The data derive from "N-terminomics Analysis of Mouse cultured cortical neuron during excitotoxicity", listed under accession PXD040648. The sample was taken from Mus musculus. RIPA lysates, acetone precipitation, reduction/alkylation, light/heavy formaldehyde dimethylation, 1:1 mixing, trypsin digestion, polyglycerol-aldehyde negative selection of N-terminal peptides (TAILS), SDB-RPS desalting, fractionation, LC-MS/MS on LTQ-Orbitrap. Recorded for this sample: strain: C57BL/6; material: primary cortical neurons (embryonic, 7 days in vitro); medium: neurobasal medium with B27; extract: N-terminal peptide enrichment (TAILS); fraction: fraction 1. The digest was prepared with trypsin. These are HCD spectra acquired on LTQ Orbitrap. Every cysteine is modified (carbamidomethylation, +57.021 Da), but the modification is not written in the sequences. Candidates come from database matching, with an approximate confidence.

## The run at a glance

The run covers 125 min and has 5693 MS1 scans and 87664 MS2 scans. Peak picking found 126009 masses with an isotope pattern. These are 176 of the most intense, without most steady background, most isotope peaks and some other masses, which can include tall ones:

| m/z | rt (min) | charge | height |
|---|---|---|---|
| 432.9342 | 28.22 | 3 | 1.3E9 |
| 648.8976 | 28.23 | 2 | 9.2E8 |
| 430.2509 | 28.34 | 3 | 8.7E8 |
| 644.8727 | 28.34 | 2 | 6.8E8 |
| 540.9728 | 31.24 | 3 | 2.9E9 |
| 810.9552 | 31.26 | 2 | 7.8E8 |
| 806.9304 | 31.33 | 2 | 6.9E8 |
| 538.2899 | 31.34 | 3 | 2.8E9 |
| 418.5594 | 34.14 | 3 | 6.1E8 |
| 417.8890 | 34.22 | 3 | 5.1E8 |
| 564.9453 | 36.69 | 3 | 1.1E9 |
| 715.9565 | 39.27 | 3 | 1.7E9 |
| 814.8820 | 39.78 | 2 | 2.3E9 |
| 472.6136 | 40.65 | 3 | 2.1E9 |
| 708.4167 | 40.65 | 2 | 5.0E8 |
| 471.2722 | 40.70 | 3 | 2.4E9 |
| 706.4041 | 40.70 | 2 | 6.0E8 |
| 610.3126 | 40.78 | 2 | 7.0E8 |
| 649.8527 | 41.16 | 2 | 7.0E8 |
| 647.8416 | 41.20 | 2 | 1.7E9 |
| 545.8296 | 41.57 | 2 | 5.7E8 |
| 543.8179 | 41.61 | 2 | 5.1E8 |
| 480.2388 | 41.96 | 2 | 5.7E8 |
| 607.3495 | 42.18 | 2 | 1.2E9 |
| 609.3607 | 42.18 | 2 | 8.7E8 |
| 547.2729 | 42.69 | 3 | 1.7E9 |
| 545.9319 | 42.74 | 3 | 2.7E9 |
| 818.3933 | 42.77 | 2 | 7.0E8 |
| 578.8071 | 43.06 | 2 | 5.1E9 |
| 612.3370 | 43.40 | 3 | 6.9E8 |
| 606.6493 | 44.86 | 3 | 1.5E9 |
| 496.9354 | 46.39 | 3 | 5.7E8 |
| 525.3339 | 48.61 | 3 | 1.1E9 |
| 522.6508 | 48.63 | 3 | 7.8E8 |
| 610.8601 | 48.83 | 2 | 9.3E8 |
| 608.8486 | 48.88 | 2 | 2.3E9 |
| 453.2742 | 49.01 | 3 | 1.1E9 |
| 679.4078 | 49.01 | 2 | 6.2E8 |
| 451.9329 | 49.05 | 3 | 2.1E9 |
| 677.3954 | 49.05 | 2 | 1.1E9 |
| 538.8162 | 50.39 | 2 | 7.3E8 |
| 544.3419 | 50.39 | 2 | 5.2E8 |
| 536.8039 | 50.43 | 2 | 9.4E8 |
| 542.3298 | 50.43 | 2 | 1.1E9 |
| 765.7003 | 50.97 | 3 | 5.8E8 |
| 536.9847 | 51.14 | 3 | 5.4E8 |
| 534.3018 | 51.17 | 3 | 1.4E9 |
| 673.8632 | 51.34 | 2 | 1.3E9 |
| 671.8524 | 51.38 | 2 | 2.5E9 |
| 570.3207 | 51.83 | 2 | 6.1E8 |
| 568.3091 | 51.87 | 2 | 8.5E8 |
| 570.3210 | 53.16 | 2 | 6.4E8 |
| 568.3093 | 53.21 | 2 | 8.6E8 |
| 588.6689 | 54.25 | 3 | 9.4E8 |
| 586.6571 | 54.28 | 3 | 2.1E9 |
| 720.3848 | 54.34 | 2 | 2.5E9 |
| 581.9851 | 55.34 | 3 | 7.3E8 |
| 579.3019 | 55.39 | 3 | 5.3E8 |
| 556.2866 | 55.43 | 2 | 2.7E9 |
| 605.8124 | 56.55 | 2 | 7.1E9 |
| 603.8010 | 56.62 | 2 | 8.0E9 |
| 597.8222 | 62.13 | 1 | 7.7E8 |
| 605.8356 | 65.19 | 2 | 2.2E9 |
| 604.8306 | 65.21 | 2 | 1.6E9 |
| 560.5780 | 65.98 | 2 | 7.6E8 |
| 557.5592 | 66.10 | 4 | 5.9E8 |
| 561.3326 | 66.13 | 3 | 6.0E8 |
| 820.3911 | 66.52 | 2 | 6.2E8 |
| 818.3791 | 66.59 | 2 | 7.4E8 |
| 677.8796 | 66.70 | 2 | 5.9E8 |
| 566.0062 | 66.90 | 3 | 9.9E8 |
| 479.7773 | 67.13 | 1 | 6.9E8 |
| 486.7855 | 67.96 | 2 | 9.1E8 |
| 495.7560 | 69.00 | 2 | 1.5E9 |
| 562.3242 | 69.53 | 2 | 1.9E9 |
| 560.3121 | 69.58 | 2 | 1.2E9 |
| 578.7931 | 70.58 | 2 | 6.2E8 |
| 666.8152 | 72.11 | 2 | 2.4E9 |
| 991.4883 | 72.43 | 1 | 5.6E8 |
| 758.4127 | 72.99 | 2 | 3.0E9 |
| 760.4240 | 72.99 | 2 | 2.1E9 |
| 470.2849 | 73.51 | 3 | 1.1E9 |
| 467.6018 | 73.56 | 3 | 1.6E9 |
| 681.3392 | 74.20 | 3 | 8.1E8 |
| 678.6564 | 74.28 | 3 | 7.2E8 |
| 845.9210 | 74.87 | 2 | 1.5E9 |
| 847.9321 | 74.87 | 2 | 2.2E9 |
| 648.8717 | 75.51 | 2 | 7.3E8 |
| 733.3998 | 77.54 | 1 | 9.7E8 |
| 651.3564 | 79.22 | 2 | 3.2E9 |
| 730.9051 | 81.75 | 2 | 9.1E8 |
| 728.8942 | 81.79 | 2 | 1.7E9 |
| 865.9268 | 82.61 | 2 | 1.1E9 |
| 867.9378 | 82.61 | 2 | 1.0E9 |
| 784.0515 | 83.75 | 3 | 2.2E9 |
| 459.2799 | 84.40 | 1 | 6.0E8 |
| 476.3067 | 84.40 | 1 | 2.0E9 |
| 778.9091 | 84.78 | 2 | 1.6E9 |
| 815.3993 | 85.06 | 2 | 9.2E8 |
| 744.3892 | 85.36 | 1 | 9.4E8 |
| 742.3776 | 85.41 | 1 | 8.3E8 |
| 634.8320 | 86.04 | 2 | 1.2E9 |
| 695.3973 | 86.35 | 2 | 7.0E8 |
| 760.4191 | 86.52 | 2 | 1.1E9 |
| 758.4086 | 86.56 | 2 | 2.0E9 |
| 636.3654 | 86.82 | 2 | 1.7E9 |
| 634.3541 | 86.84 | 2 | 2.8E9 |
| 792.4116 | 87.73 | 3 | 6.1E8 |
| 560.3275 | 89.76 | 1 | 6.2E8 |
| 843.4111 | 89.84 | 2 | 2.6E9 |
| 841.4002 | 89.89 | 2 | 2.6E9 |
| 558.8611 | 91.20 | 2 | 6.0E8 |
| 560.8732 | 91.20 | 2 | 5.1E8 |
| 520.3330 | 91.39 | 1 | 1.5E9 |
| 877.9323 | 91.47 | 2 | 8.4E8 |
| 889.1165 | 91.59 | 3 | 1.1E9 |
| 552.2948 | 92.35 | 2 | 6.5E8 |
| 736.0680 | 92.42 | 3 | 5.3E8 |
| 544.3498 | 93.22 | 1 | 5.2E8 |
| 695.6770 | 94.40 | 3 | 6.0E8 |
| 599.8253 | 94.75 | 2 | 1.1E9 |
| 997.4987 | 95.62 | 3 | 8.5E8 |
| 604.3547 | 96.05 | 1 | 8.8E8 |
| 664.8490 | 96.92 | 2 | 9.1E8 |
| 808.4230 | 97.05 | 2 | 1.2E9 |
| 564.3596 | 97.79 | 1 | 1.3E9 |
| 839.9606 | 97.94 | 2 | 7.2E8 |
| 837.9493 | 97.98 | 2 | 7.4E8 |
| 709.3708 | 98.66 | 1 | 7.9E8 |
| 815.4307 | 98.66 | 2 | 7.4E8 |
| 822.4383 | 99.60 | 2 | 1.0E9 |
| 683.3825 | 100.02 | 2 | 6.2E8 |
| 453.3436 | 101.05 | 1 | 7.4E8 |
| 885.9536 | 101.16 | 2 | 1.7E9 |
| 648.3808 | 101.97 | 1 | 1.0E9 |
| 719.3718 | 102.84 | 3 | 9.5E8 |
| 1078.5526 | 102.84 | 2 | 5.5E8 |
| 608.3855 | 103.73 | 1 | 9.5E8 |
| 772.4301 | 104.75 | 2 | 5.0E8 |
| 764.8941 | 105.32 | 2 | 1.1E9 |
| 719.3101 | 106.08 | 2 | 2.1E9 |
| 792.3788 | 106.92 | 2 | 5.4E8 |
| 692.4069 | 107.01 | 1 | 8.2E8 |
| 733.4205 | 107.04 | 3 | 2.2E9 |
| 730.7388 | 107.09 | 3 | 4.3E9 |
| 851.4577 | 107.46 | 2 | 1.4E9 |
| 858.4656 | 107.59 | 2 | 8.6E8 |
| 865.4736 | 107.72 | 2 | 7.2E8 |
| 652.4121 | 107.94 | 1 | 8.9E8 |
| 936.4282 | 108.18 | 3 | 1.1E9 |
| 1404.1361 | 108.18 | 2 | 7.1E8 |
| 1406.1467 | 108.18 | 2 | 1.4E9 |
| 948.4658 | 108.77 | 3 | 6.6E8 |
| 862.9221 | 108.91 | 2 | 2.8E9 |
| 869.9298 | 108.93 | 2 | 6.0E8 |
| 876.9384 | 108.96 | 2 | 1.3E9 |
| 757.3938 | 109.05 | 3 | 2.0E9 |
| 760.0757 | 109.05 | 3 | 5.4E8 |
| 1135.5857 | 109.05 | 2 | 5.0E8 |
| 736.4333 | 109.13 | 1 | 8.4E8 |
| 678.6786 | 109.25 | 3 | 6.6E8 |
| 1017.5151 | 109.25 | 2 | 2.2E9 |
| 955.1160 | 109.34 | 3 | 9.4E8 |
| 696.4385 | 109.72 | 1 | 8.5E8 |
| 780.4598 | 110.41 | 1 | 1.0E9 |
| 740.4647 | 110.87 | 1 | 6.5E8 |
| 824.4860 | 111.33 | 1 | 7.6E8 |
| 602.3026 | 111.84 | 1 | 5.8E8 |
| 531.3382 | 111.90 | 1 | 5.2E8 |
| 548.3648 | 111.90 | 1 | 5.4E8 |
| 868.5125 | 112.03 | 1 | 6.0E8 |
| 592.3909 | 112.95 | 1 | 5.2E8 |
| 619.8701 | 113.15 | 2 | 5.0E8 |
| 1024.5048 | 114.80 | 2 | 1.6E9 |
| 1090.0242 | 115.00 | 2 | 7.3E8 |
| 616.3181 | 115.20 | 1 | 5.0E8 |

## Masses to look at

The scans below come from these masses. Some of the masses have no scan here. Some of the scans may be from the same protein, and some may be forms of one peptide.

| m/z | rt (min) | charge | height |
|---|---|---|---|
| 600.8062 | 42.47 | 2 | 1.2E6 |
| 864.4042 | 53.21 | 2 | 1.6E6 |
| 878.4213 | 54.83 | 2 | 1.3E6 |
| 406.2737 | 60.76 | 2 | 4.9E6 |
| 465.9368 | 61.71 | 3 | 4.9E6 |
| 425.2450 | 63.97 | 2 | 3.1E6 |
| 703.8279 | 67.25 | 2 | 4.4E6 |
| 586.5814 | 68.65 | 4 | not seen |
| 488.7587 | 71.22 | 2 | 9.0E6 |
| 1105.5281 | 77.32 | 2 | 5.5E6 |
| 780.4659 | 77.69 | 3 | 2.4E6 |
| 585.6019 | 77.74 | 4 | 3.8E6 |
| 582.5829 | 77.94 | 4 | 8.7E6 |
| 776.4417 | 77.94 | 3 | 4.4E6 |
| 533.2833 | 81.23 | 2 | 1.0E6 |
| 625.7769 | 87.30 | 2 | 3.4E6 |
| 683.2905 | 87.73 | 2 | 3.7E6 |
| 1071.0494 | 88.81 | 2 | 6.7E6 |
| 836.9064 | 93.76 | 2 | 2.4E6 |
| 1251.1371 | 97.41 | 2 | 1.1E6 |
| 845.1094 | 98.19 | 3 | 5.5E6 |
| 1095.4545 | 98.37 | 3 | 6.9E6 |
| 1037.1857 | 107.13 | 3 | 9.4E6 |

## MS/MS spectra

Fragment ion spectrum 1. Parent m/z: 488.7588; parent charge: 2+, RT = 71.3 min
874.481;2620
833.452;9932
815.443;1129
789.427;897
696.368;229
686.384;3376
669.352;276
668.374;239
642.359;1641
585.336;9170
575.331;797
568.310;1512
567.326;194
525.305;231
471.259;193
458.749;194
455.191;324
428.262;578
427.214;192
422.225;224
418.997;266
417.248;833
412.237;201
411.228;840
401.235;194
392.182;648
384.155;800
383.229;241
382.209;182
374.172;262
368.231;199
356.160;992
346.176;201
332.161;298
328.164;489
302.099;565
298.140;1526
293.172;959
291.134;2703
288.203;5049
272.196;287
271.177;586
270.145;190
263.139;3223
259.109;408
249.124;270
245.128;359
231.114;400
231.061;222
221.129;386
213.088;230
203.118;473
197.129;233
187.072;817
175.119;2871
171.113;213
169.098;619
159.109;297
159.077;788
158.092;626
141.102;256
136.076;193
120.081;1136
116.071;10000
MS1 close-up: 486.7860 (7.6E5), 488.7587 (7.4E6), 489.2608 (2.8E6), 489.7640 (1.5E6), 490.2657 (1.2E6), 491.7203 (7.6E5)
Suggested sequence: (+28.03)-DFTPAELR
Conf.: 90%
Source protein: Membrane-associated progesterone receptor component 1 (Pgrmc1, O55022)
What each peak is:
mz,ion
116.071,a1
120.081,immonium F
141.102,internal-PA-CO
158.092,y1-NH3
169.098,internal-PA
175.119,y1
221.129,internal-FT-CO
231.114,internal-FT-H2O
249.124,internal-FT
263.139,a2
270.145,internal-TPA
271.177,y2-NH3
288.203,y2
291.134,b2
293.172,y5^2
298.140,internal-PAE
328.164,internal-FTP-H2O
346.176,internal-FTP
374.172,b3-H2O
392.182,b3
411.228,internal-PAEL
417.248,y3
471.259,y4-NH3
567.326,y5-H2O
568.310,y5-NH3
585.336,y5
668.374,y6-H2O
669.352,y6-NH3
686.384,y6
815.443,y7-H2O
833.452,y7

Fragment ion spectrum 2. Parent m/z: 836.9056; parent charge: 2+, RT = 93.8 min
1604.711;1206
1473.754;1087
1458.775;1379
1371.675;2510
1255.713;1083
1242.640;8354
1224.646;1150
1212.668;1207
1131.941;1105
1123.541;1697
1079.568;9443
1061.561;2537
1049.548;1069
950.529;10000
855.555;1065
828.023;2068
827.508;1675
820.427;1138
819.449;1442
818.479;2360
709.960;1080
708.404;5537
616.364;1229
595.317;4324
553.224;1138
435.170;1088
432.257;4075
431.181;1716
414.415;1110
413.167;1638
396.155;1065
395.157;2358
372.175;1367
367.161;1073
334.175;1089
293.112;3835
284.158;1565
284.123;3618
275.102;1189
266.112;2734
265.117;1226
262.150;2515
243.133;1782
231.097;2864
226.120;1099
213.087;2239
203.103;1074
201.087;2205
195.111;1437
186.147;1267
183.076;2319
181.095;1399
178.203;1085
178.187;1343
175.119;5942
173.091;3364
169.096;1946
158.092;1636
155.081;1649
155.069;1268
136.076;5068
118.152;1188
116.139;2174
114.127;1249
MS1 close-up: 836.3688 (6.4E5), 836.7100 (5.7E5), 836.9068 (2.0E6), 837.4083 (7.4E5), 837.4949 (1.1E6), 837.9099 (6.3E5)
Suggested sequence: EATEYEIELYGISR
Conf.: 99%
Source protein: Tenascin (Tnc, Q80YX1)
What each peak is:
mz,ion
136.076,immonium Y
158.092,y1-NH3
173.091,a2
175.119,y1
183.076,b2-H2O
201.087,b2
203.103,internal-TE-CO
213.087,internal-TE-H2O
231.097,internal-TE
243.133,internal-EI
262.150,y2
265.117,internal-EY-CO
275.102,internal-EY-H2O
284.123,b3-H2O
293.112,internal-EY
334.175,internal-LYG
372.175,internal-EIE
413.167,b4-H2O
431.181,b4
432.257,y4
595.317,y5
708.404,y6
819.449,y7-H2O
820.427,y7-NH3
950.529,y8
1061.561,y9-H2O
1079.568,y9
1224.646,y10-H2O
1242.640,y10
1371.675,y11

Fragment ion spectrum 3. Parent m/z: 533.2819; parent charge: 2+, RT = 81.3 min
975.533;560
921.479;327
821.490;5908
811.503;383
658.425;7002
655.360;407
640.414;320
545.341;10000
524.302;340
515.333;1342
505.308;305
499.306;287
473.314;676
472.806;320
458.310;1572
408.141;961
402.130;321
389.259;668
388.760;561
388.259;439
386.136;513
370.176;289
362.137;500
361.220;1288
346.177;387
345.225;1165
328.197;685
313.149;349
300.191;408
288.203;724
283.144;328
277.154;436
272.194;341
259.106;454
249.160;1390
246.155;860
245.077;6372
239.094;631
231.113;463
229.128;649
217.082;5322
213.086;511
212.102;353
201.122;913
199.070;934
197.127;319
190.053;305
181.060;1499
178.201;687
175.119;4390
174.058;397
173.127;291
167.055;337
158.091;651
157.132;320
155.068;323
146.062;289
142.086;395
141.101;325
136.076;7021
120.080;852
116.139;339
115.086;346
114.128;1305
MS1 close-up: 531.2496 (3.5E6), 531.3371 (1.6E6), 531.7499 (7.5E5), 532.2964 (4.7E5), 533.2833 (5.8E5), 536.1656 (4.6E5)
Suggested sequence: DEYLSLVAR
Conf.: 99%
Source protein: Mediator of RNA polymerase II transcription subunit 15 (Med15, Q924H2)
What each peak is:
mz,ion
136.076,immonium Y
158.091,y1-NH3
173.127,internal-LS-CO
175.119,y1
201.122,internal-LS
217.082,a2
229.128,y2-NH3
245.077,b2
246.155,y2
249.160,internal-YL-CO
277.154,internal-YL
300.191,internal-SLV
328.197,y3-NH3
345.225,y3
408.141,b3
458.310,y4
545.341,y5
640.414,y6-H2O
658.425,y6
821.490,y7

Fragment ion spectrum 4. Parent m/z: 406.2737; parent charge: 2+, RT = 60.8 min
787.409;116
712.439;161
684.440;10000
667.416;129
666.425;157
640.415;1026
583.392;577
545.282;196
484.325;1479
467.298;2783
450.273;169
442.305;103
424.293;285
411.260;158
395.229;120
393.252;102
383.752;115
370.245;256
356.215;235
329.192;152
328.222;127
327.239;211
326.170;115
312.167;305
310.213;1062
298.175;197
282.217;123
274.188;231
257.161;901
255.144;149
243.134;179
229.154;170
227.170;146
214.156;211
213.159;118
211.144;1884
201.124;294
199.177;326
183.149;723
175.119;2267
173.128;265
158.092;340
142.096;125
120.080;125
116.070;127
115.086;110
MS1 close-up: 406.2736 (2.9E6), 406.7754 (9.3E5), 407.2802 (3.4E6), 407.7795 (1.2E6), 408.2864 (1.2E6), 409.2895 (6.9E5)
Suggested sequence: (+28.03)-VTVPLVR
Conf.: 90%
Source protein: RNA-binding protein Raly (Raly, Q64012)
What each peak is:
mz,ion
158.092,y1-NH3
173.128,internal-TV-CO
175.119,y1
201.124,internal-TV
211.144,b2-H2O
213.159,internal-LV
229.154,b2
257.161,y2-NH3
274.188,y2
298.175,internal-TVP
310.213,b3-H2O
328.222,b3
370.245,y3-NH3
411.260,internal-TVPL
467.298,y4-NH3
484.325,y4
583.392,y5
666.425,y6-H2O
667.416,y6-NH3
684.440,y6

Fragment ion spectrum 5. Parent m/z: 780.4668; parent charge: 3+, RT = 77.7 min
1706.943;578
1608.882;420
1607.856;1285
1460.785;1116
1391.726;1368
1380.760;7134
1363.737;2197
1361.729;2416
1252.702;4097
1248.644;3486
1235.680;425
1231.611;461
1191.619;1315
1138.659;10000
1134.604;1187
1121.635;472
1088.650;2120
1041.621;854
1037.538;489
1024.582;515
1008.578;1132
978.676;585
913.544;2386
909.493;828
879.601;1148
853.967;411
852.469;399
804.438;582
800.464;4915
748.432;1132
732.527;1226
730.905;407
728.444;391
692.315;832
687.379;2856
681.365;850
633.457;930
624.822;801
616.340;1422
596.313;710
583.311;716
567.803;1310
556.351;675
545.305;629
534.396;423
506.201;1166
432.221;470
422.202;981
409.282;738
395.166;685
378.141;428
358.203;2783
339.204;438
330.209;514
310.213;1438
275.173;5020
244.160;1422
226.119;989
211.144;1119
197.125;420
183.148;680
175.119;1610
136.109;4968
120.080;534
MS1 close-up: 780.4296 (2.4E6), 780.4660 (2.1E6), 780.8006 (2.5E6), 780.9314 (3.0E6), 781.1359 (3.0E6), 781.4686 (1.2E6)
Suggested sequence: (+32.06)-MK(+32.06)PLVVFVLGGPGAGK(+32.06)GTQCAR
Conf.: 90%
Source protein: UMP-CMP kinase (Cmpk1, Q9DBP5)
What each peak is:
mz,ion
120.080,immonium F
136.109,a1
175.119,y1
226.119,internal-PGA
310.213,internal-PLV
409.282,internal-PLVV
534.396,b4
556.351,internal-PLVVF
567.803,y11^2
596.313,y12^2
624.822,y13^2
633.457,b5
681.365,y14^2
692.315,y6
730.905,y15^2
732.527,b6
804.438,y16^2
852.469,y7
853.967,y17^2
879.601,b7
909.493,y8
978.676,b8
1008.578,y20^2
1037.538,y10
1088.650,y21^2
1134.604,y11
1191.619,y12
1231.611,y13-NH3
1248.644,y13
1361.729,y14
1460.785,y15
1607.856,y16
1706.943,y17

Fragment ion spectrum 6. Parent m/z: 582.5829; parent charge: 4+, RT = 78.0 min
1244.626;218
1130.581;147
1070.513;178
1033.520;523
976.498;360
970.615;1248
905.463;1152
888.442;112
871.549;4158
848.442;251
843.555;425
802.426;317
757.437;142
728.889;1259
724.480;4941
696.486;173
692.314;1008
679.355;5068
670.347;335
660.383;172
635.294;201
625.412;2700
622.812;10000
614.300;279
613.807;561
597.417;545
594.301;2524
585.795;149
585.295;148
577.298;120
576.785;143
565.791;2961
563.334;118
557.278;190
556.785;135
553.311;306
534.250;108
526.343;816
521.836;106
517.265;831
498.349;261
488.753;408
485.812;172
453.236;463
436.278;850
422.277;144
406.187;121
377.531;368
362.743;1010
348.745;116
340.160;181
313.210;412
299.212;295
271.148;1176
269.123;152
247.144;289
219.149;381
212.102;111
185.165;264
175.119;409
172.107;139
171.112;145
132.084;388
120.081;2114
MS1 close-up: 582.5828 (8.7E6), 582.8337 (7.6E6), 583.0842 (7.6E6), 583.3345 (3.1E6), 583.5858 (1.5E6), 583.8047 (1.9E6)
Suggested sequence: (+28.03)-MK(+28.03)PLVVFVLGGPGAGK(+28.03)GTQCAR
Conf.: 90%
Source protein: UMP-CMP kinase (Cmpk1, Q9DBP5)
What each peak is:
mz,ion
120.081,immonium F
132.084,a1
171.112,internal-LG
175.119,y1
212.102,internal-GGP
219.149,internal-VF-CO
247.144,internal-VF
269.123,internal-GGPG
313.210,b5^2
362.743,b6^2
377.531,y11^3
406.187,y3
436.278,b7^2
453.236,y8^2
485.812,b8^2
488.753,y9^2
498.349,a4
517.265,y10^2
526.343,b4
534.250,y4
556.785,y11-H2O^2
557.278,y11-NH3^2
565.791,y11^2
585.295,y12-H2O^2
585.795,y12-H2O^2 M+1
594.301,y12^2
597.417,a5
613.807,y13-H2O^2
614.300,y13-NH3^2
622.812,y13^2
625.412,b5
635.294,y5
670.347,y14-H2O^2
679.355,y14^2
692.314,y6
696.486,a6
724.480,b6
728.889,y15^2
802.426,y16^2
843.555,a7
848.442,y7
871.549,b7
888.442,y8-NH3
905.463,y8
970.615,b8
976.498,y9
1033.520,y10
1130.581,y11
1244.626,y13

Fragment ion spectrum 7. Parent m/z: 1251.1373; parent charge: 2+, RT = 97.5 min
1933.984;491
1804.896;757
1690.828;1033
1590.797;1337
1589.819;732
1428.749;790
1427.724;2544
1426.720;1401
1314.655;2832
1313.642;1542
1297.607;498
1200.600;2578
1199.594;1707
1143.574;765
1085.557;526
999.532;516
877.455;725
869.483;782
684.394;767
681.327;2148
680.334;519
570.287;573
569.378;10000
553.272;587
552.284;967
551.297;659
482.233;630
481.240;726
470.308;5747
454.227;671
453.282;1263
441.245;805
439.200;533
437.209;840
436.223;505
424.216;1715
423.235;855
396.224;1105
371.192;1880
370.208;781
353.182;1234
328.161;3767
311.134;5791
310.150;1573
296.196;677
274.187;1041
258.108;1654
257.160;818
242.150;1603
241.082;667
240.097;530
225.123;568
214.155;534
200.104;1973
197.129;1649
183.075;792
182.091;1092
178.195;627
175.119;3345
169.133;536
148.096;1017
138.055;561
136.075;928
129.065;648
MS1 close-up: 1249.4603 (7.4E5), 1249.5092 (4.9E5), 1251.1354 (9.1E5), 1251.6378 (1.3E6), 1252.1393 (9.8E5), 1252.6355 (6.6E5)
Suggested sequence: QAQLQELTYLNGGSENADVPVVR
Conf.: 99%
Source protein: KH domain-containing, RNA-binding, signal transduction-associated protein 3 (Khdrbs3, Q9R226)
What each peak is:
mz,ion
136.075,immonium Y
169.133,internal-VP-CO
175.119,y1
182.091,b2-H2O
183.075,b2-NH3
197.129,internal-VP
200.104,b2
214.155,internal-QL-CO
240.097,internal-QE-H2O
242.150,internal-QL
257.160,y2-NH3
258.108,internal-QE
274.187,y2
296.196,internal-VPV
310.150,b3-H2O
311.134,b3-NH3
328.161,b3
353.182,internal-LQE-H2O
370.208,internal-QLQ
371.192,internal-LQE
423.235,b4-H2O
424.216,b4-NH3
441.245,b4
453.282,y4-NH3
470.308,y4
551.297,b5-H2O
569.378,y5
680.334,b6-H2O
869.483,y8
1085.557,y10
1199.594,y12
1313.642,y13
1426.720,y14
1690.828,y16

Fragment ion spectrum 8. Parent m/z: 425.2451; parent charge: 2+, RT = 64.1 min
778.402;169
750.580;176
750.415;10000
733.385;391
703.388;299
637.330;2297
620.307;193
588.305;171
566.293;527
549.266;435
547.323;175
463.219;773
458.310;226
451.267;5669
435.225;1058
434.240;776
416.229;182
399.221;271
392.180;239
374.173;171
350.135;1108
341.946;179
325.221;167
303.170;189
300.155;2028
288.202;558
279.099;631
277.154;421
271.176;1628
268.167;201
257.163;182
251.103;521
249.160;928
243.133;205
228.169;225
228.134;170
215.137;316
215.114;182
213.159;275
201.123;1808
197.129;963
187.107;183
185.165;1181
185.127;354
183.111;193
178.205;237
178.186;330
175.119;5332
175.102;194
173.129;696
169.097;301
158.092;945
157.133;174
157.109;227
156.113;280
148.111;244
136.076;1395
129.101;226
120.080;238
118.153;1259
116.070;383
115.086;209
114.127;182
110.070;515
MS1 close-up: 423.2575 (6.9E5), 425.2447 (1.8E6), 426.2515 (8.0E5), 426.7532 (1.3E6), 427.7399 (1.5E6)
Suggested sequence: (+28.03)-ALADYIR
Conf.: 85%
Other possibilities: (+28.03)-AIADYLR (5%)
I/L variants: identical fragment masses.
Source protein: Endoplasmic reticulum resident protein 44 (Erp44, Q9D1Q6) (or a close relative)
What each peak is (best match):
mz,ion
136.076,immonium Y
157.109,y1-H2O
157.133,internal-LA-CO
158.092,y1-NH3
175.119,y1
185.127,internal-LA
185.165,a2
213.159,b2
249.160,internal-YI-CO
251.103,internal-DY-CO
271.176,y2-NH3
277.154,internal-YI
279.099,internal-DY
288.202,y2
300.155,internal-LAD
350.135,internal-ADY
392.180,internal-DYI
399.221,b4
434.240,y3-NH3
451.267,y3
463.219,internal-LADY
549.266,y4-NH3
566.293,y4
620.307,y5-NH3
637.330,y5
733.385,y6-NH3
750.415,y6

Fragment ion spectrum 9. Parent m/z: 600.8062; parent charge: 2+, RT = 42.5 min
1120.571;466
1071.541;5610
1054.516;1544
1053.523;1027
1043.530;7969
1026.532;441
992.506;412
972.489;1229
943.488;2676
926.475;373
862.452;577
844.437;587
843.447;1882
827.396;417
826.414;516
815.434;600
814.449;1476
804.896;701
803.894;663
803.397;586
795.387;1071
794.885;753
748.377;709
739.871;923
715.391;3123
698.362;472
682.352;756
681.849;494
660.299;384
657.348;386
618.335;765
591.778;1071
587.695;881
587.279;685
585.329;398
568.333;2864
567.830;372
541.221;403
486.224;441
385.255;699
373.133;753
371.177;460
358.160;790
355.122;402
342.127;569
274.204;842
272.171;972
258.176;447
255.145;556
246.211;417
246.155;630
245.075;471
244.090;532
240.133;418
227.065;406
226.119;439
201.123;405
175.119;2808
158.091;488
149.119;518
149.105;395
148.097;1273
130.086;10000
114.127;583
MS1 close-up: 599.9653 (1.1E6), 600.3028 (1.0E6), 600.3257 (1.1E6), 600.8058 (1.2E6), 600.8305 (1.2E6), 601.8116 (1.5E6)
Suggested sequence: (+28.03)-EAEQPCLVAR
Conf.: 90%
Source protein: Opioid growth factor receptor (Ogfr, Q99PG2)
What each peak is:
mz,ion
130.086,a1
158.091,y1-NH3
175.119,y1
201.123,a2
226.119,internal-QP
246.155,y2
358.160,b3
371.177,internal-PCL
486.224,b4
618.335,y5
698.362,y6-NH3
715.391,y6
826.414,y7-NH3
843.447,y7
972.489,y8
1043.530,y9

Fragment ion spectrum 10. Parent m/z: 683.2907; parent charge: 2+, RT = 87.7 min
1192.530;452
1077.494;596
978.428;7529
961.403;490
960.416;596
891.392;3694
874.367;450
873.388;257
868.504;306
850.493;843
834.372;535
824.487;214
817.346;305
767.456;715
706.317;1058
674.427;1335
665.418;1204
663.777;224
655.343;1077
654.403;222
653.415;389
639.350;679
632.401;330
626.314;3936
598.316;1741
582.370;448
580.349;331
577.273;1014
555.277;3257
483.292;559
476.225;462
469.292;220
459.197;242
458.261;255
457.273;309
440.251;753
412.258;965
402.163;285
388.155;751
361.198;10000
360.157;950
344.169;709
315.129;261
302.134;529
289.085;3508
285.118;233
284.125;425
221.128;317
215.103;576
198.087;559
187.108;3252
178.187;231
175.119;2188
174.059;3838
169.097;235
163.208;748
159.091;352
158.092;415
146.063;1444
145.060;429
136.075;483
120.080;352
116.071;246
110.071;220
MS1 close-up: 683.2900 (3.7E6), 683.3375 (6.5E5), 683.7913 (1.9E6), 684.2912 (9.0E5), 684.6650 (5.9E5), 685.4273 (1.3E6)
Suggested sequence: (+42.01)-MDVSGQETDWR
Conf.: 99%
Source protein: Mediator of RNA polymerase II transcription subunit 15 (Med15, Q924H2)
What each peak is:
mz,ion
145.060,internal-SG
146.063,a1
158.092,y1-NH3
159.091,immonium W
169.097,internal-VS-H2O
174.059,b1
175.119,y1
187.108,internal-VS
215.103,internal-DV
284.125,internal-DVS-H2O
289.085,b2
302.134,internal-DVS
315.129,internal-GQE
344.169,y2-NH3
360.157,a3
361.198,y2
388.155,b3
402.163,internal-SGQE
459.197,y3-NH3
476.225,y3
577.273,y4
706.317,y5
817.346,y6-NH3
834.372,y6
873.388,y7-H2O
874.367,y7-NH3
891.392,y7
960.416,y8-H2O
961.403,y8-NH3
978.428,y8
1077.494,y9
1192.530,y10

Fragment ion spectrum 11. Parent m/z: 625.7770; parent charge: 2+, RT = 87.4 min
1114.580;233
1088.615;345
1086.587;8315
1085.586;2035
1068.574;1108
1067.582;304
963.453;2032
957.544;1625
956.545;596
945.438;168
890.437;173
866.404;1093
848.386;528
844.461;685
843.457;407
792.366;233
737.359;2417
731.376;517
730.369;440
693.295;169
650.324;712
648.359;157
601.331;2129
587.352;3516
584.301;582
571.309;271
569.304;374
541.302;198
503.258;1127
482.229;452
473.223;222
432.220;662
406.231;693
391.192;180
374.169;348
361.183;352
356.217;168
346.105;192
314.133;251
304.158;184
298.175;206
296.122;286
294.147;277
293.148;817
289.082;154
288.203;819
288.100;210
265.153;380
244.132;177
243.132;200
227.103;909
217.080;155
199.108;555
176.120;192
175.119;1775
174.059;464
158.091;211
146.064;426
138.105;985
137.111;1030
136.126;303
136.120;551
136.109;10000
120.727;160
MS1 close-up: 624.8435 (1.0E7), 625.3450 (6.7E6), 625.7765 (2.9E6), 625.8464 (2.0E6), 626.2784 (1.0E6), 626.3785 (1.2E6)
Suggested sequence: (+42.01)-MNPESFAAGER
Conf.: 99%
Source protein: O-phosphoseryl-tRNA(Sec) selenium transferase (Sepsecs, Q6P6M7)
What each peak is:
mz,ion
146.064,a1
158.091,y1-NH3
174.059,b1
175.119,y1
176.120,y1 M+1
288.100,b2
296.122,internal-PES-H2O
304.158,y2
314.133,internal-PES
361.183,y3
432.220,y4
473.223,y9-H2O^2
482.229,y9^2
503.258,y5
650.324,y6
737.359,y7
848.386,y8-H2O
866.404,y8
945.438,y9-H2O
963.453,y9

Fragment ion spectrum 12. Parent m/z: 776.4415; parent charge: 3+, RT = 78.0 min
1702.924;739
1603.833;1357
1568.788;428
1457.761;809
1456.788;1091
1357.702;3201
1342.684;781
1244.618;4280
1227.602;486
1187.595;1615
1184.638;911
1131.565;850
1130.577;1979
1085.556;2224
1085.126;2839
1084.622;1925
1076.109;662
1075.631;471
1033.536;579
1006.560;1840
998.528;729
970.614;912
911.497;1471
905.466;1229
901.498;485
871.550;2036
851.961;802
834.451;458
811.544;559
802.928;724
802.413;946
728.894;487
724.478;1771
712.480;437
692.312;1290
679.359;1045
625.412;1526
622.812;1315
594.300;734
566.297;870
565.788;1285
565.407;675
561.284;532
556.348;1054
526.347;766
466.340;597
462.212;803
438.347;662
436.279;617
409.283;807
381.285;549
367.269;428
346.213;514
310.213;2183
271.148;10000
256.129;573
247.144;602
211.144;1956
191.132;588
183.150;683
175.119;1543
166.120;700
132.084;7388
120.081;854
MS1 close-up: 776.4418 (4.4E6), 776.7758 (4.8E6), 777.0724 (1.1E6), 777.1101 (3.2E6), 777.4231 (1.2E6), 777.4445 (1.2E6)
The same neutral mass as scan 6, at another charge and at about the same time. Shared peaks include that scan's y11, y11^2, y12^2, y13, y13^2, y14^2, y15^2 and y16^2.
Suggested sequence: (+28.03)-MK(+28.03)PLVVFVLGGPGAGK(+28.03)GTQCAR
Conf.: 90%
Source protein: UMP-CMP kinase (Cmpk1, Q9DBP5)
What each peak is:
mz,ion
120.081,immonium F
132.084,a1
175.119,y1
183.150,internal-PL-CO
211.144,internal-PL
247.144,internal-VF
310.213,internal-PLV
346.213,internal-VVF
367.269,internal-K(+28.03)PL
409.283,internal-PLVV
436.279,b7^2
466.340,internal-K(+28.03)PLV
526.347,b4
556.348,internal-PLVVF
565.788,y11^2
594.300,y12^2
622.812,y13^2
625.412,b5
679.359,y14^2
692.312,y6
724.478,b6
728.894,y15^2
802.413,y16^2
851.961,y17^2
871.550,b7
901.498,y18^2
905.466,y8
970.614,b8
1006.560,y20^2
1033.536,y10
1075.631,y21-H2O^2
1076.109,y21-NH3^2
1084.622,y21^2
1085.126,y21^2 M+1
1130.577,y11
1187.595,y12
1227.602,y13-NH3
1244.618,y13
1357.702,y14
1456.788,y15
1603.833,y16
1702.924,y17

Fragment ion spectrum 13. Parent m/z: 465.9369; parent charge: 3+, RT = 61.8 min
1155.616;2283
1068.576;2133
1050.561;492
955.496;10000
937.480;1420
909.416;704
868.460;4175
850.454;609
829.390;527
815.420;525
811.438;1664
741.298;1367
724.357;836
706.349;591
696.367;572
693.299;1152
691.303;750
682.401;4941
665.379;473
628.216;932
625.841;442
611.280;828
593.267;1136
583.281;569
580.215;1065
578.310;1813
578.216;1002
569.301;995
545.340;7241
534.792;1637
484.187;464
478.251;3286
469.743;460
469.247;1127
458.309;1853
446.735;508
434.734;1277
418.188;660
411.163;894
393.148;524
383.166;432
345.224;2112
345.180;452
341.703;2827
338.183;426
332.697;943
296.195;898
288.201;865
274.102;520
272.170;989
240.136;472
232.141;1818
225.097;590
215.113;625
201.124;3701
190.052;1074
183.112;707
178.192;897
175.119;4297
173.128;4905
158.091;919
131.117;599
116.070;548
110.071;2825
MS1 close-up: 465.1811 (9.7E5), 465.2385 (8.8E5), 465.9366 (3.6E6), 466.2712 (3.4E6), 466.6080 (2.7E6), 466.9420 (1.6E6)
Suggested sequence: (+28.03)-VISLSGEHSIIGR
Conf.: 90%
Source protein: Superoxide dismutase [Cu-Zn] (Sod1, P08228)
What each peak is:
mz,ion
110.071,immonium H
158.091,y1-NH3
173.128,internal-IS-CO
175.119,y1
183.112,internal-IS-H2O
201.124,internal-IS
215.113,y2-NH3
225.097,internal-HS
232.141,y2
274.102,internal-SGE
332.697,y6-H2O^2
338.183,internal-HSI
341.703,y6^2
345.224,y3
411.163,internal-SGEH
434.734,y8^2
458.309,y4
469.247,y9-H2O^2
478.251,y9^2
534.792,y10^2
545.340,y5
569.301,y11-H2O^2
578.310,y11^2
625.841,y12-H2O^2
665.379,y6-NH3
682.401,y6
811.438,y7
850.454,y8-H2O
868.460,y8
937.480,y9-H2O
955.496,y9
1050.561,y10-H2O
1068.576,y10
1155.616,y11

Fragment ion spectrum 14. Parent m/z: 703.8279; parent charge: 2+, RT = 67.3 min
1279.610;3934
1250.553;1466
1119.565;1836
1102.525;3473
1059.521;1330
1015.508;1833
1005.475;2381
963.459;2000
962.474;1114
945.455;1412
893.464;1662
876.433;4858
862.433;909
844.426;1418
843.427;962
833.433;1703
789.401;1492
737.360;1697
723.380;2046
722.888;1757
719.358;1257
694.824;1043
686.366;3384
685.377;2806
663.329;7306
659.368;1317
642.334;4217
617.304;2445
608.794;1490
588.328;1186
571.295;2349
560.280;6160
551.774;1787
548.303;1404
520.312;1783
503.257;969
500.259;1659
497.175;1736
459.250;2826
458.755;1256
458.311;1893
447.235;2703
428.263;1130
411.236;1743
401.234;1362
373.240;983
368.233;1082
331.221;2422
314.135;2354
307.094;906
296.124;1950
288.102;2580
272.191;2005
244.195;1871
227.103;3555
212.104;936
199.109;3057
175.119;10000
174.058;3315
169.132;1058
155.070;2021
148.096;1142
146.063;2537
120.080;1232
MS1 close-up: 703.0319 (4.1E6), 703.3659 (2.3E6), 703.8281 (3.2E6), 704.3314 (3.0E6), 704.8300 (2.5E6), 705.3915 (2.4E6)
Compared with scan 11, the neutral mass is about 156.10 Da heavier. Shared peaks include scan 11's b1, b2 and y1. Shifted by that mass, divided by the ion's charge: that scan's y4 to 588.328 (y5 here), y5 to 659.368 (y6 here), y7 to 893.464 (y8 here), y9 to 1119.565 (y10 here), y9^2 to 560.280 (y10^2 here).
Suggested sequence: (+42.01)-MNPESFAAGERR
Conf.: 99%
Source protein: O-phosphoseryl-tRNA(Sec) selenium transferase (Sepsecs, Q6P6M7)
What each peak is:
mz,ion
120.080,immonium F
146.063,a1
174.058,b1
175.119,y1
199.109,internal-PE-CO
212.104,internal-NP
227.103,internal-PE
288.102,b2
296.124,internal-PES-H2O
314.135,internal-PES
331.221,y2
447.235,y8^2
497.175,b4-NH3
500.259,y4-NH3
551.774,y10-NH3^2
560.280,y10^2
571.295,y5-NH3
588.328,y5
608.794,y11-NH3^2
617.304,y11^2
642.334,y6-NH3
659.368,y6
694.824,parent-H2O^2
789.401,y7-NH3
876.433,y8-NH3
893.464,y8
1005.475,y9-NH3
1102.525,y10-NH3
1119.565,y10

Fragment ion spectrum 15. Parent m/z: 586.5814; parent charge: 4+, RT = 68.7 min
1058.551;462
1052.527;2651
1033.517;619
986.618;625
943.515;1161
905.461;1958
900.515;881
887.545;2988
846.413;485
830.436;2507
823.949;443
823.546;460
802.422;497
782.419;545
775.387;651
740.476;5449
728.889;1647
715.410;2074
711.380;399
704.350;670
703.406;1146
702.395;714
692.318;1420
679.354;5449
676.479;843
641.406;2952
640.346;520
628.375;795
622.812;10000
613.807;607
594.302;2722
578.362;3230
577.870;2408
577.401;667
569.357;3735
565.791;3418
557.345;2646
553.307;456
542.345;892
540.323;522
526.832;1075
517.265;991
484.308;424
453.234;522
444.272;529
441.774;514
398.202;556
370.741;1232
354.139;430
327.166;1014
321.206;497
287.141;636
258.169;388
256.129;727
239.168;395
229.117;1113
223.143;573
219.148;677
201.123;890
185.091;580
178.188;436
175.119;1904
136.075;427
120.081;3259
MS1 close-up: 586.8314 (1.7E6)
Against scan 12, the neutral mass is about 15.99 Da heavier. Recurring here: that scan's y8, y10, y11^2, y12^2, y13^2, y14^2, y15^2 and y16^2. Moved by the same mass, divided by the ion's charge: that scan's b5 to 641.406, b6 to 740.476, b7 to 887.545, b7^2 to 444.272, b8 to 986.618.
Suggested sequence: (+28.03)-M(+15.99)K(+28.03)PLVVFVLGGPGAGK(+28.03)GTQCAR
Conf.: 90%
Source protein: UMP-CMP kinase (Cmpk1, Q9DBP5)
What each peak is:
mz,ion
120.081,immonium F
175.119,y1
321.206,b5^2
370.741,b6^2
444.272,b7^2
453.234,y8^2
517.265,y10^2
565.791,y11^2
594.302,y12^2
613.807,y13-H2O^2
622.812,y13^2
641.406,b5
676.479,b6-CH4SO
679.354,y14^2
692.318,y6
728.889,y15^2
740.476,b6
802.422,y16^2
823.546,b7-CH4SO
830.436,y7-H2O
887.545,b7
905.461,y8
986.618,b8
1033.517,y10

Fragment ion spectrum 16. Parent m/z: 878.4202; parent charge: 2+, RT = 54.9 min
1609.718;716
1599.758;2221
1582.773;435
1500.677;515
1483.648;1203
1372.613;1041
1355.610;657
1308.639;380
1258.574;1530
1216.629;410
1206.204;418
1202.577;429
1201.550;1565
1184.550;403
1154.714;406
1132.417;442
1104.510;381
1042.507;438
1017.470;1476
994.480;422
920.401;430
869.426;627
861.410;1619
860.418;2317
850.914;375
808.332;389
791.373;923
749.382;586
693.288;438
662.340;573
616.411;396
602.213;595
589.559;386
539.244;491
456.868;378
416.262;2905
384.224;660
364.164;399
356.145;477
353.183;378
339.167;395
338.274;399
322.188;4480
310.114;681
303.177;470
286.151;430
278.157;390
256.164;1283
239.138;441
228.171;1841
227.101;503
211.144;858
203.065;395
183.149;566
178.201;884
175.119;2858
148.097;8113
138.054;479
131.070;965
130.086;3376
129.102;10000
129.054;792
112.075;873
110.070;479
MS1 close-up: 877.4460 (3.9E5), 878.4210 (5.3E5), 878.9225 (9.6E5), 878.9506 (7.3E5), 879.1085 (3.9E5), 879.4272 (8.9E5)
Suggested sequence: (+28.03)-QVQNGPSPEEMDIQR
Conf.: 90%
Source protein: Ena/VASP-like protein (Evl, F8WJB9)
What each peak is:
mz,ion
129.102,a1
175.119,y1
227.101,internal-PE
228.171,a2
239.138,b2-NH3
256.164,b2
286.151,y2-NH3
303.177,y2
339.167,internal-GPSP
356.145,internal-PEE
384.224,b3
416.262,y3
602.213,internal-PEEMD
662.340,y5
791.373,y6
869.426,parent-H2O^2
920.401,y7
1017.470,y8
1104.510,y9
1201.550,y10
1258.574,y11
1355.610,y12-NH3
1372.613,y12
1483.648,y13-NH3
1500.677,y13
1599.758,y14

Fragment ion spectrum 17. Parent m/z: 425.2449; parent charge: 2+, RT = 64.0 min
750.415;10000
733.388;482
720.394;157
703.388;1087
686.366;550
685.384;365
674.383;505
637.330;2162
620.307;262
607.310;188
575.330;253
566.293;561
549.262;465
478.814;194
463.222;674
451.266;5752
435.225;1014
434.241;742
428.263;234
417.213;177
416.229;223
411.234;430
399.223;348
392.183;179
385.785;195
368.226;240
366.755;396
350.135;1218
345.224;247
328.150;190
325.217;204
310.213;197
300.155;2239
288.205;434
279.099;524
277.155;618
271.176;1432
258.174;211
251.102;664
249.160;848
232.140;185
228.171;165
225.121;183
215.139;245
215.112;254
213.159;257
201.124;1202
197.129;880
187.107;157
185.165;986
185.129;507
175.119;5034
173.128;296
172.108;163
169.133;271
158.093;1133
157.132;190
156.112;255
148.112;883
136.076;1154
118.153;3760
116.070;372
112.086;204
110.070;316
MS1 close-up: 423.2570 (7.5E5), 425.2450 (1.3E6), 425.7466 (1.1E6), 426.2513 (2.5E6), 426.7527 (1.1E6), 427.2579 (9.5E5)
The same precursor as scan 8 and at about the same time. Recurring here: scan 8's b2, b4, y1, y2, y3, y4, y5 and y6.
Suggested sequence: (+28.03)-ALADYIR
Conf.: 85%
Other possibilities: (+28.03)-AIADYLR (5%)
I/L variants: identical fragment masses.
Source protein: Endoplasmic reticulum resident protein 44 (Erp44, Q9D1Q6) (or a close relative)
What each peak is (best match):
mz,ion
112.086,immonium R-NH3
136.076,immonium Y
157.132,internal-LA-CO
158.093,y1-NH3
175.119,y1
185.129,internal-LA
185.165,a2
213.159,b2
249.160,internal-YI-CO
251.102,internal-DY-CO
271.176,y2-NH3
277.155,internal-YI
279.099,internal-DY
288.205,y2
300.155,internal-LAD
350.135,internal-ADY
392.183,internal-DYI
399.223,b4
434.241,y3-NH3
451.266,y3
463.222,internal-LADY
549.262,y4-NH3
566.293,y4
620.307,y5-NH3
637.330,y5
733.388,y6-NH3
750.415,y6

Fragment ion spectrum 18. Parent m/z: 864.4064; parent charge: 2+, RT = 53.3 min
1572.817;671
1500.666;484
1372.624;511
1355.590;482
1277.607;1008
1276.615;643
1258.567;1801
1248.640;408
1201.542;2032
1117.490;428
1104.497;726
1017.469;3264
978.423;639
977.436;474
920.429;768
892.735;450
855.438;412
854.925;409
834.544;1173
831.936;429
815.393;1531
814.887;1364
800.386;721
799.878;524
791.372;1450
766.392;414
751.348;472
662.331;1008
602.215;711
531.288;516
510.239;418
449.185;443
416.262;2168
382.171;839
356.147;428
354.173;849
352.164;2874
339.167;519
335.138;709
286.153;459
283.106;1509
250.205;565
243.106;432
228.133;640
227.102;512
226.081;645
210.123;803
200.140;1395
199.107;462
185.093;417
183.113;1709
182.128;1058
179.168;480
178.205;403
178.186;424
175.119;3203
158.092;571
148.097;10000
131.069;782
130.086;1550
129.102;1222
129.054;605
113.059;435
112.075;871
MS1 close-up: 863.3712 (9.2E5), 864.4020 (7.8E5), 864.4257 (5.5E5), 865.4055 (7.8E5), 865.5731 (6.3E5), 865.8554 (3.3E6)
Compared with scan 16, the neutral mass is about 28.03 Da lighter. Shared peaks include scan 16's y5, y6, y8, y9, y10, y11, y12 and y13. Shifted by that mass: scan 16's b2 to 228.133.
Suggested sequence: QVQNGPSPEEMDIQR
Conf.: 99%
Source protein: Ena/VASP-like protein (Evl, F8WJB9)
What each peak is:
mz,ion
158.092,y1-NH3
175.119,y1
200.140,a2
210.123,b2-H2O
228.133,b2
286.153,y2-NH3
339.167,b3-NH3
356.147,internal-PEE
416.262,y3
510.239,b5-NH3
531.288,y4
602.215,internal-PEEMD
662.331,y5
791.372,y6
800.386,y14^2
920.429,y7
1017.469,y8
1104.497,y9
1201.542,y10
1258.567,y11
1355.590,y12-NH3
1372.624,y12
1500.666,y13

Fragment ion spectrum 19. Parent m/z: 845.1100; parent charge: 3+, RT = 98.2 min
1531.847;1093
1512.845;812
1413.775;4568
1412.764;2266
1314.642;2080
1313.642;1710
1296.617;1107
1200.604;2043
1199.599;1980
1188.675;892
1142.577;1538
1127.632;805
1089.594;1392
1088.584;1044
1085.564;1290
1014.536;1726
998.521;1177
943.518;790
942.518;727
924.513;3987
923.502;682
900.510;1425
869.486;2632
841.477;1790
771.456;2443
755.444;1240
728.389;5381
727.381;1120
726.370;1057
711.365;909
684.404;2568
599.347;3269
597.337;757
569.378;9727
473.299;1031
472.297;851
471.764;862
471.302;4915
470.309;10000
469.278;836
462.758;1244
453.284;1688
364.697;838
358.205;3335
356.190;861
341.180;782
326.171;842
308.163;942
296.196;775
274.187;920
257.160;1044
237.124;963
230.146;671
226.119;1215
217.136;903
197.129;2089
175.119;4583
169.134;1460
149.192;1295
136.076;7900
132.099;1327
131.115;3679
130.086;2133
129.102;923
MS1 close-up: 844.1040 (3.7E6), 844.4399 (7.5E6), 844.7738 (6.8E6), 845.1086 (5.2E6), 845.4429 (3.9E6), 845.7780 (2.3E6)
Relative to scan 7, the neutral mass is about 32.05 Da heavier. The peaks in common include that scan's y1, y2, y4, y5, y8, y10, y12 and y13. Shifted by that mass: that scan's b4 to 473.299.
Suggested sequence: (+32.06)-QAQLQELTYLNGGSENADVPVVR
Conf.: 90%
Source protein: KH domain-containing, RNA-binding, signal transduction-associated protein 3 (Khdrbs3, Q9R226)
What each peak is:
mz,ion
136.076,immonium Y
169.134,internal-VP-CO
175.119,y1
197.129,internal-VP
257.160,y2-NH3
274.187,y2
296.196,internal-VPV
453.284,y4-NH3
470.309,y4
473.299,b4
569.378,y5
684.404,y6
755.444,y7
869.486,y8
998.521,y9
1085.564,y10
1089.594,b9-H2O
1142.577,y11
1199.599,y12
1200.604,y12 M+1
1296.617,y13-NH3
1313.642,y13
1314.642,y13 M+1

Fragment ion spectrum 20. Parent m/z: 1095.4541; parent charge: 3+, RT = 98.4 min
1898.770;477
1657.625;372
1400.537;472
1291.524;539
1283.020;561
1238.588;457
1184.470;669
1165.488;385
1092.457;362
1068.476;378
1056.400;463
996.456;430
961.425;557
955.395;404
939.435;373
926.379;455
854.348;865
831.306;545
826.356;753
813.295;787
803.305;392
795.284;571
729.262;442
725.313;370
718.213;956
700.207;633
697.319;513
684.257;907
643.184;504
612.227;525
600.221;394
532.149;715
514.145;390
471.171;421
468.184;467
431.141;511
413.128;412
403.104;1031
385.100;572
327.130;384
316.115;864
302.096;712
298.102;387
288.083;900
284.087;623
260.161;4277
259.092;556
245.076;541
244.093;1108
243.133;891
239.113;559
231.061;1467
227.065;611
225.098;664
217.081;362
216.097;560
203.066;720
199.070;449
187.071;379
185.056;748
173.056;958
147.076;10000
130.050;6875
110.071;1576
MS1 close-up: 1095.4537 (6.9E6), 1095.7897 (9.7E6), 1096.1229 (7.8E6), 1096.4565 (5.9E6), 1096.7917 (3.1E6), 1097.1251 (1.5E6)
Suggested sequence: DDGDEEGLLTHSEEELEHSQDTDAEDGALQ
Conf.: 90%
Source protein: RNA-binding protein Raly (Raly, Q64012)
What each peak is:
mz,ion
110.071,immonium H
130.050,y1-NH3
147.076,y1
173.056,internal-DG
187.071,internal-EG
199.070,internal-SE-H2O
203.066,a2
216.097,internal-SQ
217.081,internal-SE
225.098,internal-HS
227.065,internal-DE-H2O
231.061,b2
239.113,internal-TH
243.133,y2-NH3
244.093,internal-QD
245.076,internal-DE
259.092,internal-EE
260.161,y2
284.087,internal-GDE-H2O
288.083,b3
298.102,internal-EEG-H2O
302.096,internal-GDE
316.115,internal-EEG
385.100,b4-H2O
403.104,b4
431.141,internal-GDEE
468.184,internal-HSQD
514.145,b5-H2O
532.149,b5
643.184,b6-H2O
700.207,b7-H2O
718.213,b7
803.305,a8
813.295,b8-H2O
831.306,b8
926.379,b9-H2O
1283.020,b23-NH3^2
1291.524,b23^2
1898.770,b17

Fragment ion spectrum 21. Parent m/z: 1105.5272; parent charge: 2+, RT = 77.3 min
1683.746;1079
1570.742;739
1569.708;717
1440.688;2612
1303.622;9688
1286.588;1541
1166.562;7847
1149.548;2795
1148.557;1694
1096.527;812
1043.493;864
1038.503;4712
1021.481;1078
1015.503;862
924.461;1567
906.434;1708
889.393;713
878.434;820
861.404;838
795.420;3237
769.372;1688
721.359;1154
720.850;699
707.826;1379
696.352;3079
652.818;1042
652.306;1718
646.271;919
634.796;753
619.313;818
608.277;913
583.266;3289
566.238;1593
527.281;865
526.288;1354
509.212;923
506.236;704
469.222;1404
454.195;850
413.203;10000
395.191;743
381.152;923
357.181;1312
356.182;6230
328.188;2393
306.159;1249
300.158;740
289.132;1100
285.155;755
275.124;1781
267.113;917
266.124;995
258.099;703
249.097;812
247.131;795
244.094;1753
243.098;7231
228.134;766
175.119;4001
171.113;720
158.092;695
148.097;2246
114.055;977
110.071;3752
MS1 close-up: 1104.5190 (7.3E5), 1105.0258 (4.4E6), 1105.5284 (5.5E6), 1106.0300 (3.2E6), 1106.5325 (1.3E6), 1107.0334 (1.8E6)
Suggested sequence: (+43.01)-AELGLNEHHQNEVINYMR
Conf.: 85%
Other possibilities: none of these (15%)
Source protein: Leucine zipper transcription factor-like protein 1 (Lztfl1, Q9JHQ5)
What each peak is:
mz,ion
110.071,immonium H
158.092,y1-NH3
171.113,internal-LG
175.119,y1
228.134,internal-LN
244.094,b2
247.131,internal-HH-CO
266.124,internal-HQ
275.124,internal-HH
285.155,internal-GLN
289.132,y2-NH3
300.158,internal-ELG
306.159,y2
357.181,b3
381.152,internal-NEH
469.222,y3
509.212,internal-HQNE
527.281,b5
566.238,y4-NH3
583.266,y4
634.796,b11-H2O^2
696.352,y5
720.850,y11^2
795.420,y6
924.461,y7
1021.481,y8-NH3
1038.503,y8
1096.527,parent-H2O^2
1148.557,y9-H2O
1149.548,y9-NH3
1166.562,y9
1286.588,b11
1303.622,y10
1440.688,y11
1569.708,y12

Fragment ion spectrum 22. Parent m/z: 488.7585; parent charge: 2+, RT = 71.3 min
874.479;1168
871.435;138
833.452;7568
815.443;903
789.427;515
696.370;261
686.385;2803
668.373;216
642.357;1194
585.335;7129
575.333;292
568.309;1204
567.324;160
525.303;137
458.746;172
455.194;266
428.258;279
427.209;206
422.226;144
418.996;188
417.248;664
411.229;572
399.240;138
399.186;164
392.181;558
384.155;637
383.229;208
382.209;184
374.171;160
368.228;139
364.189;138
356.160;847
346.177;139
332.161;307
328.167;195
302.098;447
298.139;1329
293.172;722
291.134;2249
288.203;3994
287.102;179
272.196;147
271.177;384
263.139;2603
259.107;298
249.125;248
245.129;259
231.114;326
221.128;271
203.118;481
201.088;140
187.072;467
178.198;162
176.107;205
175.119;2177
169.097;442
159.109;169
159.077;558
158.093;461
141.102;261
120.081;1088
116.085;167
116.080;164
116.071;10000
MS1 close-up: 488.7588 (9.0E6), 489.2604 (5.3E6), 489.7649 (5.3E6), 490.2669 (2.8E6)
The same precursor as scan 1 and at about the same time. The peaks in common include scan 1's b3, y1, y2, y3, y5, y5^2, y6 and y7.
Suggested sequence: (+28.03)-DFTPAELR
Conf.: 90%
Source protein: Membrane-associated progesterone receptor component 1 (Pgrmc1, O55022)
What each peak is:
mz,ion
116.071,a1
120.081,immonium F
141.102,internal-PA-CO
158.093,y1-NH3
169.097,internal-PA
175.119,y1
201.088,internal-AE
221.128,internal-FT-CO
231.114,internal-FT-H2O
249.125,internal-FT
263.139,a2
271.177,y2-NH3
288.203,y2
291.134,b2
293.172,y5^2
298.139,internal-PAE
328.167,internal-FTP-H2O
346.177,internal-FTP
364.189,a3
374.171,b3-H2O
392.181,b3
399.186,internal-TPAE
399.240,y3-H2O
417.248,y3
567.324,y5-H2O
568.309,y5-NH3
585.335,y5
668.373,y6-H2O
686.385,y6
815.443,y7-H2O
833.452,y7

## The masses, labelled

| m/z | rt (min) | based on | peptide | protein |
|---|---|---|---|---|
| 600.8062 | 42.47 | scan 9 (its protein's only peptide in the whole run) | (+28.03)-EAEQPCLVAR | Ogfr (rests on one peptide) |
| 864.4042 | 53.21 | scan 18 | QVQNGPSPEEMDIQR | Evl |
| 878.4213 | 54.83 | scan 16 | (+28.03)-QVQNGPSPEEMDIQR | Evl |
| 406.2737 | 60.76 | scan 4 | (+28.03)-VTVPLVR | Raly |
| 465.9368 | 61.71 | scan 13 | (+28.03)-VISLSGEHSIIGR | Sod1 |
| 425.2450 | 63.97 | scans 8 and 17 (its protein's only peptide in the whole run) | (+28.03)-ALADYIR | Erp44 (or a close relative) (rests on one peptide) |
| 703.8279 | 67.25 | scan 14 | (+42.01)-MNPESFAAGERR | Sepsecs |
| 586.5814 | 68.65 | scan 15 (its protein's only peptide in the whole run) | (+28.03)-M(+15.99)K(+28.03)PLVVFVLGGPGAGK(+28.03)GTQCAR | Cmpk1 (rests on one peptide) |
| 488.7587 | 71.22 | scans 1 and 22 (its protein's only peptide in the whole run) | (+28.03)-DFTPAELR | Pgrmc1 (rests on one peptide) |
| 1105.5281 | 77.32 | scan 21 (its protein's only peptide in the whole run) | (+43.01)-AELGLNEHHQNEVINYMR | Lztfl1 (rests on one peptide) |
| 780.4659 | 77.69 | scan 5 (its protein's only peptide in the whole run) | (+32.06)-MK(+32.06)PLVVFVLGGPGAGK(+32.06)GTQCAR | Cmpk1 (rests on one peptide) |
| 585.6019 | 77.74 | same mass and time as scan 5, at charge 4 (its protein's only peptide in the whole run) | (+32.06)-MK(+32.06)PLVVFVLGGPGAGK(+32.06)GTQCAR | Cmpk1 (rests on one peptide) |
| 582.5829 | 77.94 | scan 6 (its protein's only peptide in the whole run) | (+28.03)-MK(+28.03)PLVVFVLGGPGAGK(+28.03)GTQCAR | Cmpk1 (rests on one peptide) |
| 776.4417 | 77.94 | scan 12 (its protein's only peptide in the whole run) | (+28.03)-MK(+28.03)PLVVFVLGGPGAGK(+28.03)GTQCAR | Cmpk1 (rests on one peptide) |
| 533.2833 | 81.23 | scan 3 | DEYLSLVAR | Med15 |
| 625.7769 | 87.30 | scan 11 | (+42.01)-MNPESFAAGER | Sepsecs |
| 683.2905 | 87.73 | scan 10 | (+42.01)-MDVSGQETDWR | Med15 |
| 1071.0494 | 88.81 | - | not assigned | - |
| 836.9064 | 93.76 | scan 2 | EATEYEIELYGISR | Tnc |
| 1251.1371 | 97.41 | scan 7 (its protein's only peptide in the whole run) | QAQLQELTYLNGGSENADVPVVR | Khdrbs3 (rests on one peptide) |
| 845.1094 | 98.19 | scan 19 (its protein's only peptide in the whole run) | (+32.06)-QAQLQELTYLNGGSENADVPVVR | Khdrbs3 (rests on one peptide) |
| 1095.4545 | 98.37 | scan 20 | DDGDEEGLLTHSEEELEHSQDTDAEDGALQ | Raly |
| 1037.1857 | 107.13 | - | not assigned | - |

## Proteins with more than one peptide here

- Scans 3 and 10: 2 peptides of Mediator of RNA polymerase II transcription subunit 15 (Med15, Q924H2). These scans cover residues 1-11 and 53-61 of its 789 residues.
- Scans 4 and 20: 2 peptides of RNA-binding protein Raly (Raly, Q64012). These scans cover residues 150-156 and 283-312 of its 312 residues.
- Scans 11 and 14: 2 peptides of O-phosphoseryl-tRNA(Sec) selenium transferase (Sepsecs, Q6P6M7). These scans cover residues 1-12 of its 504 residues.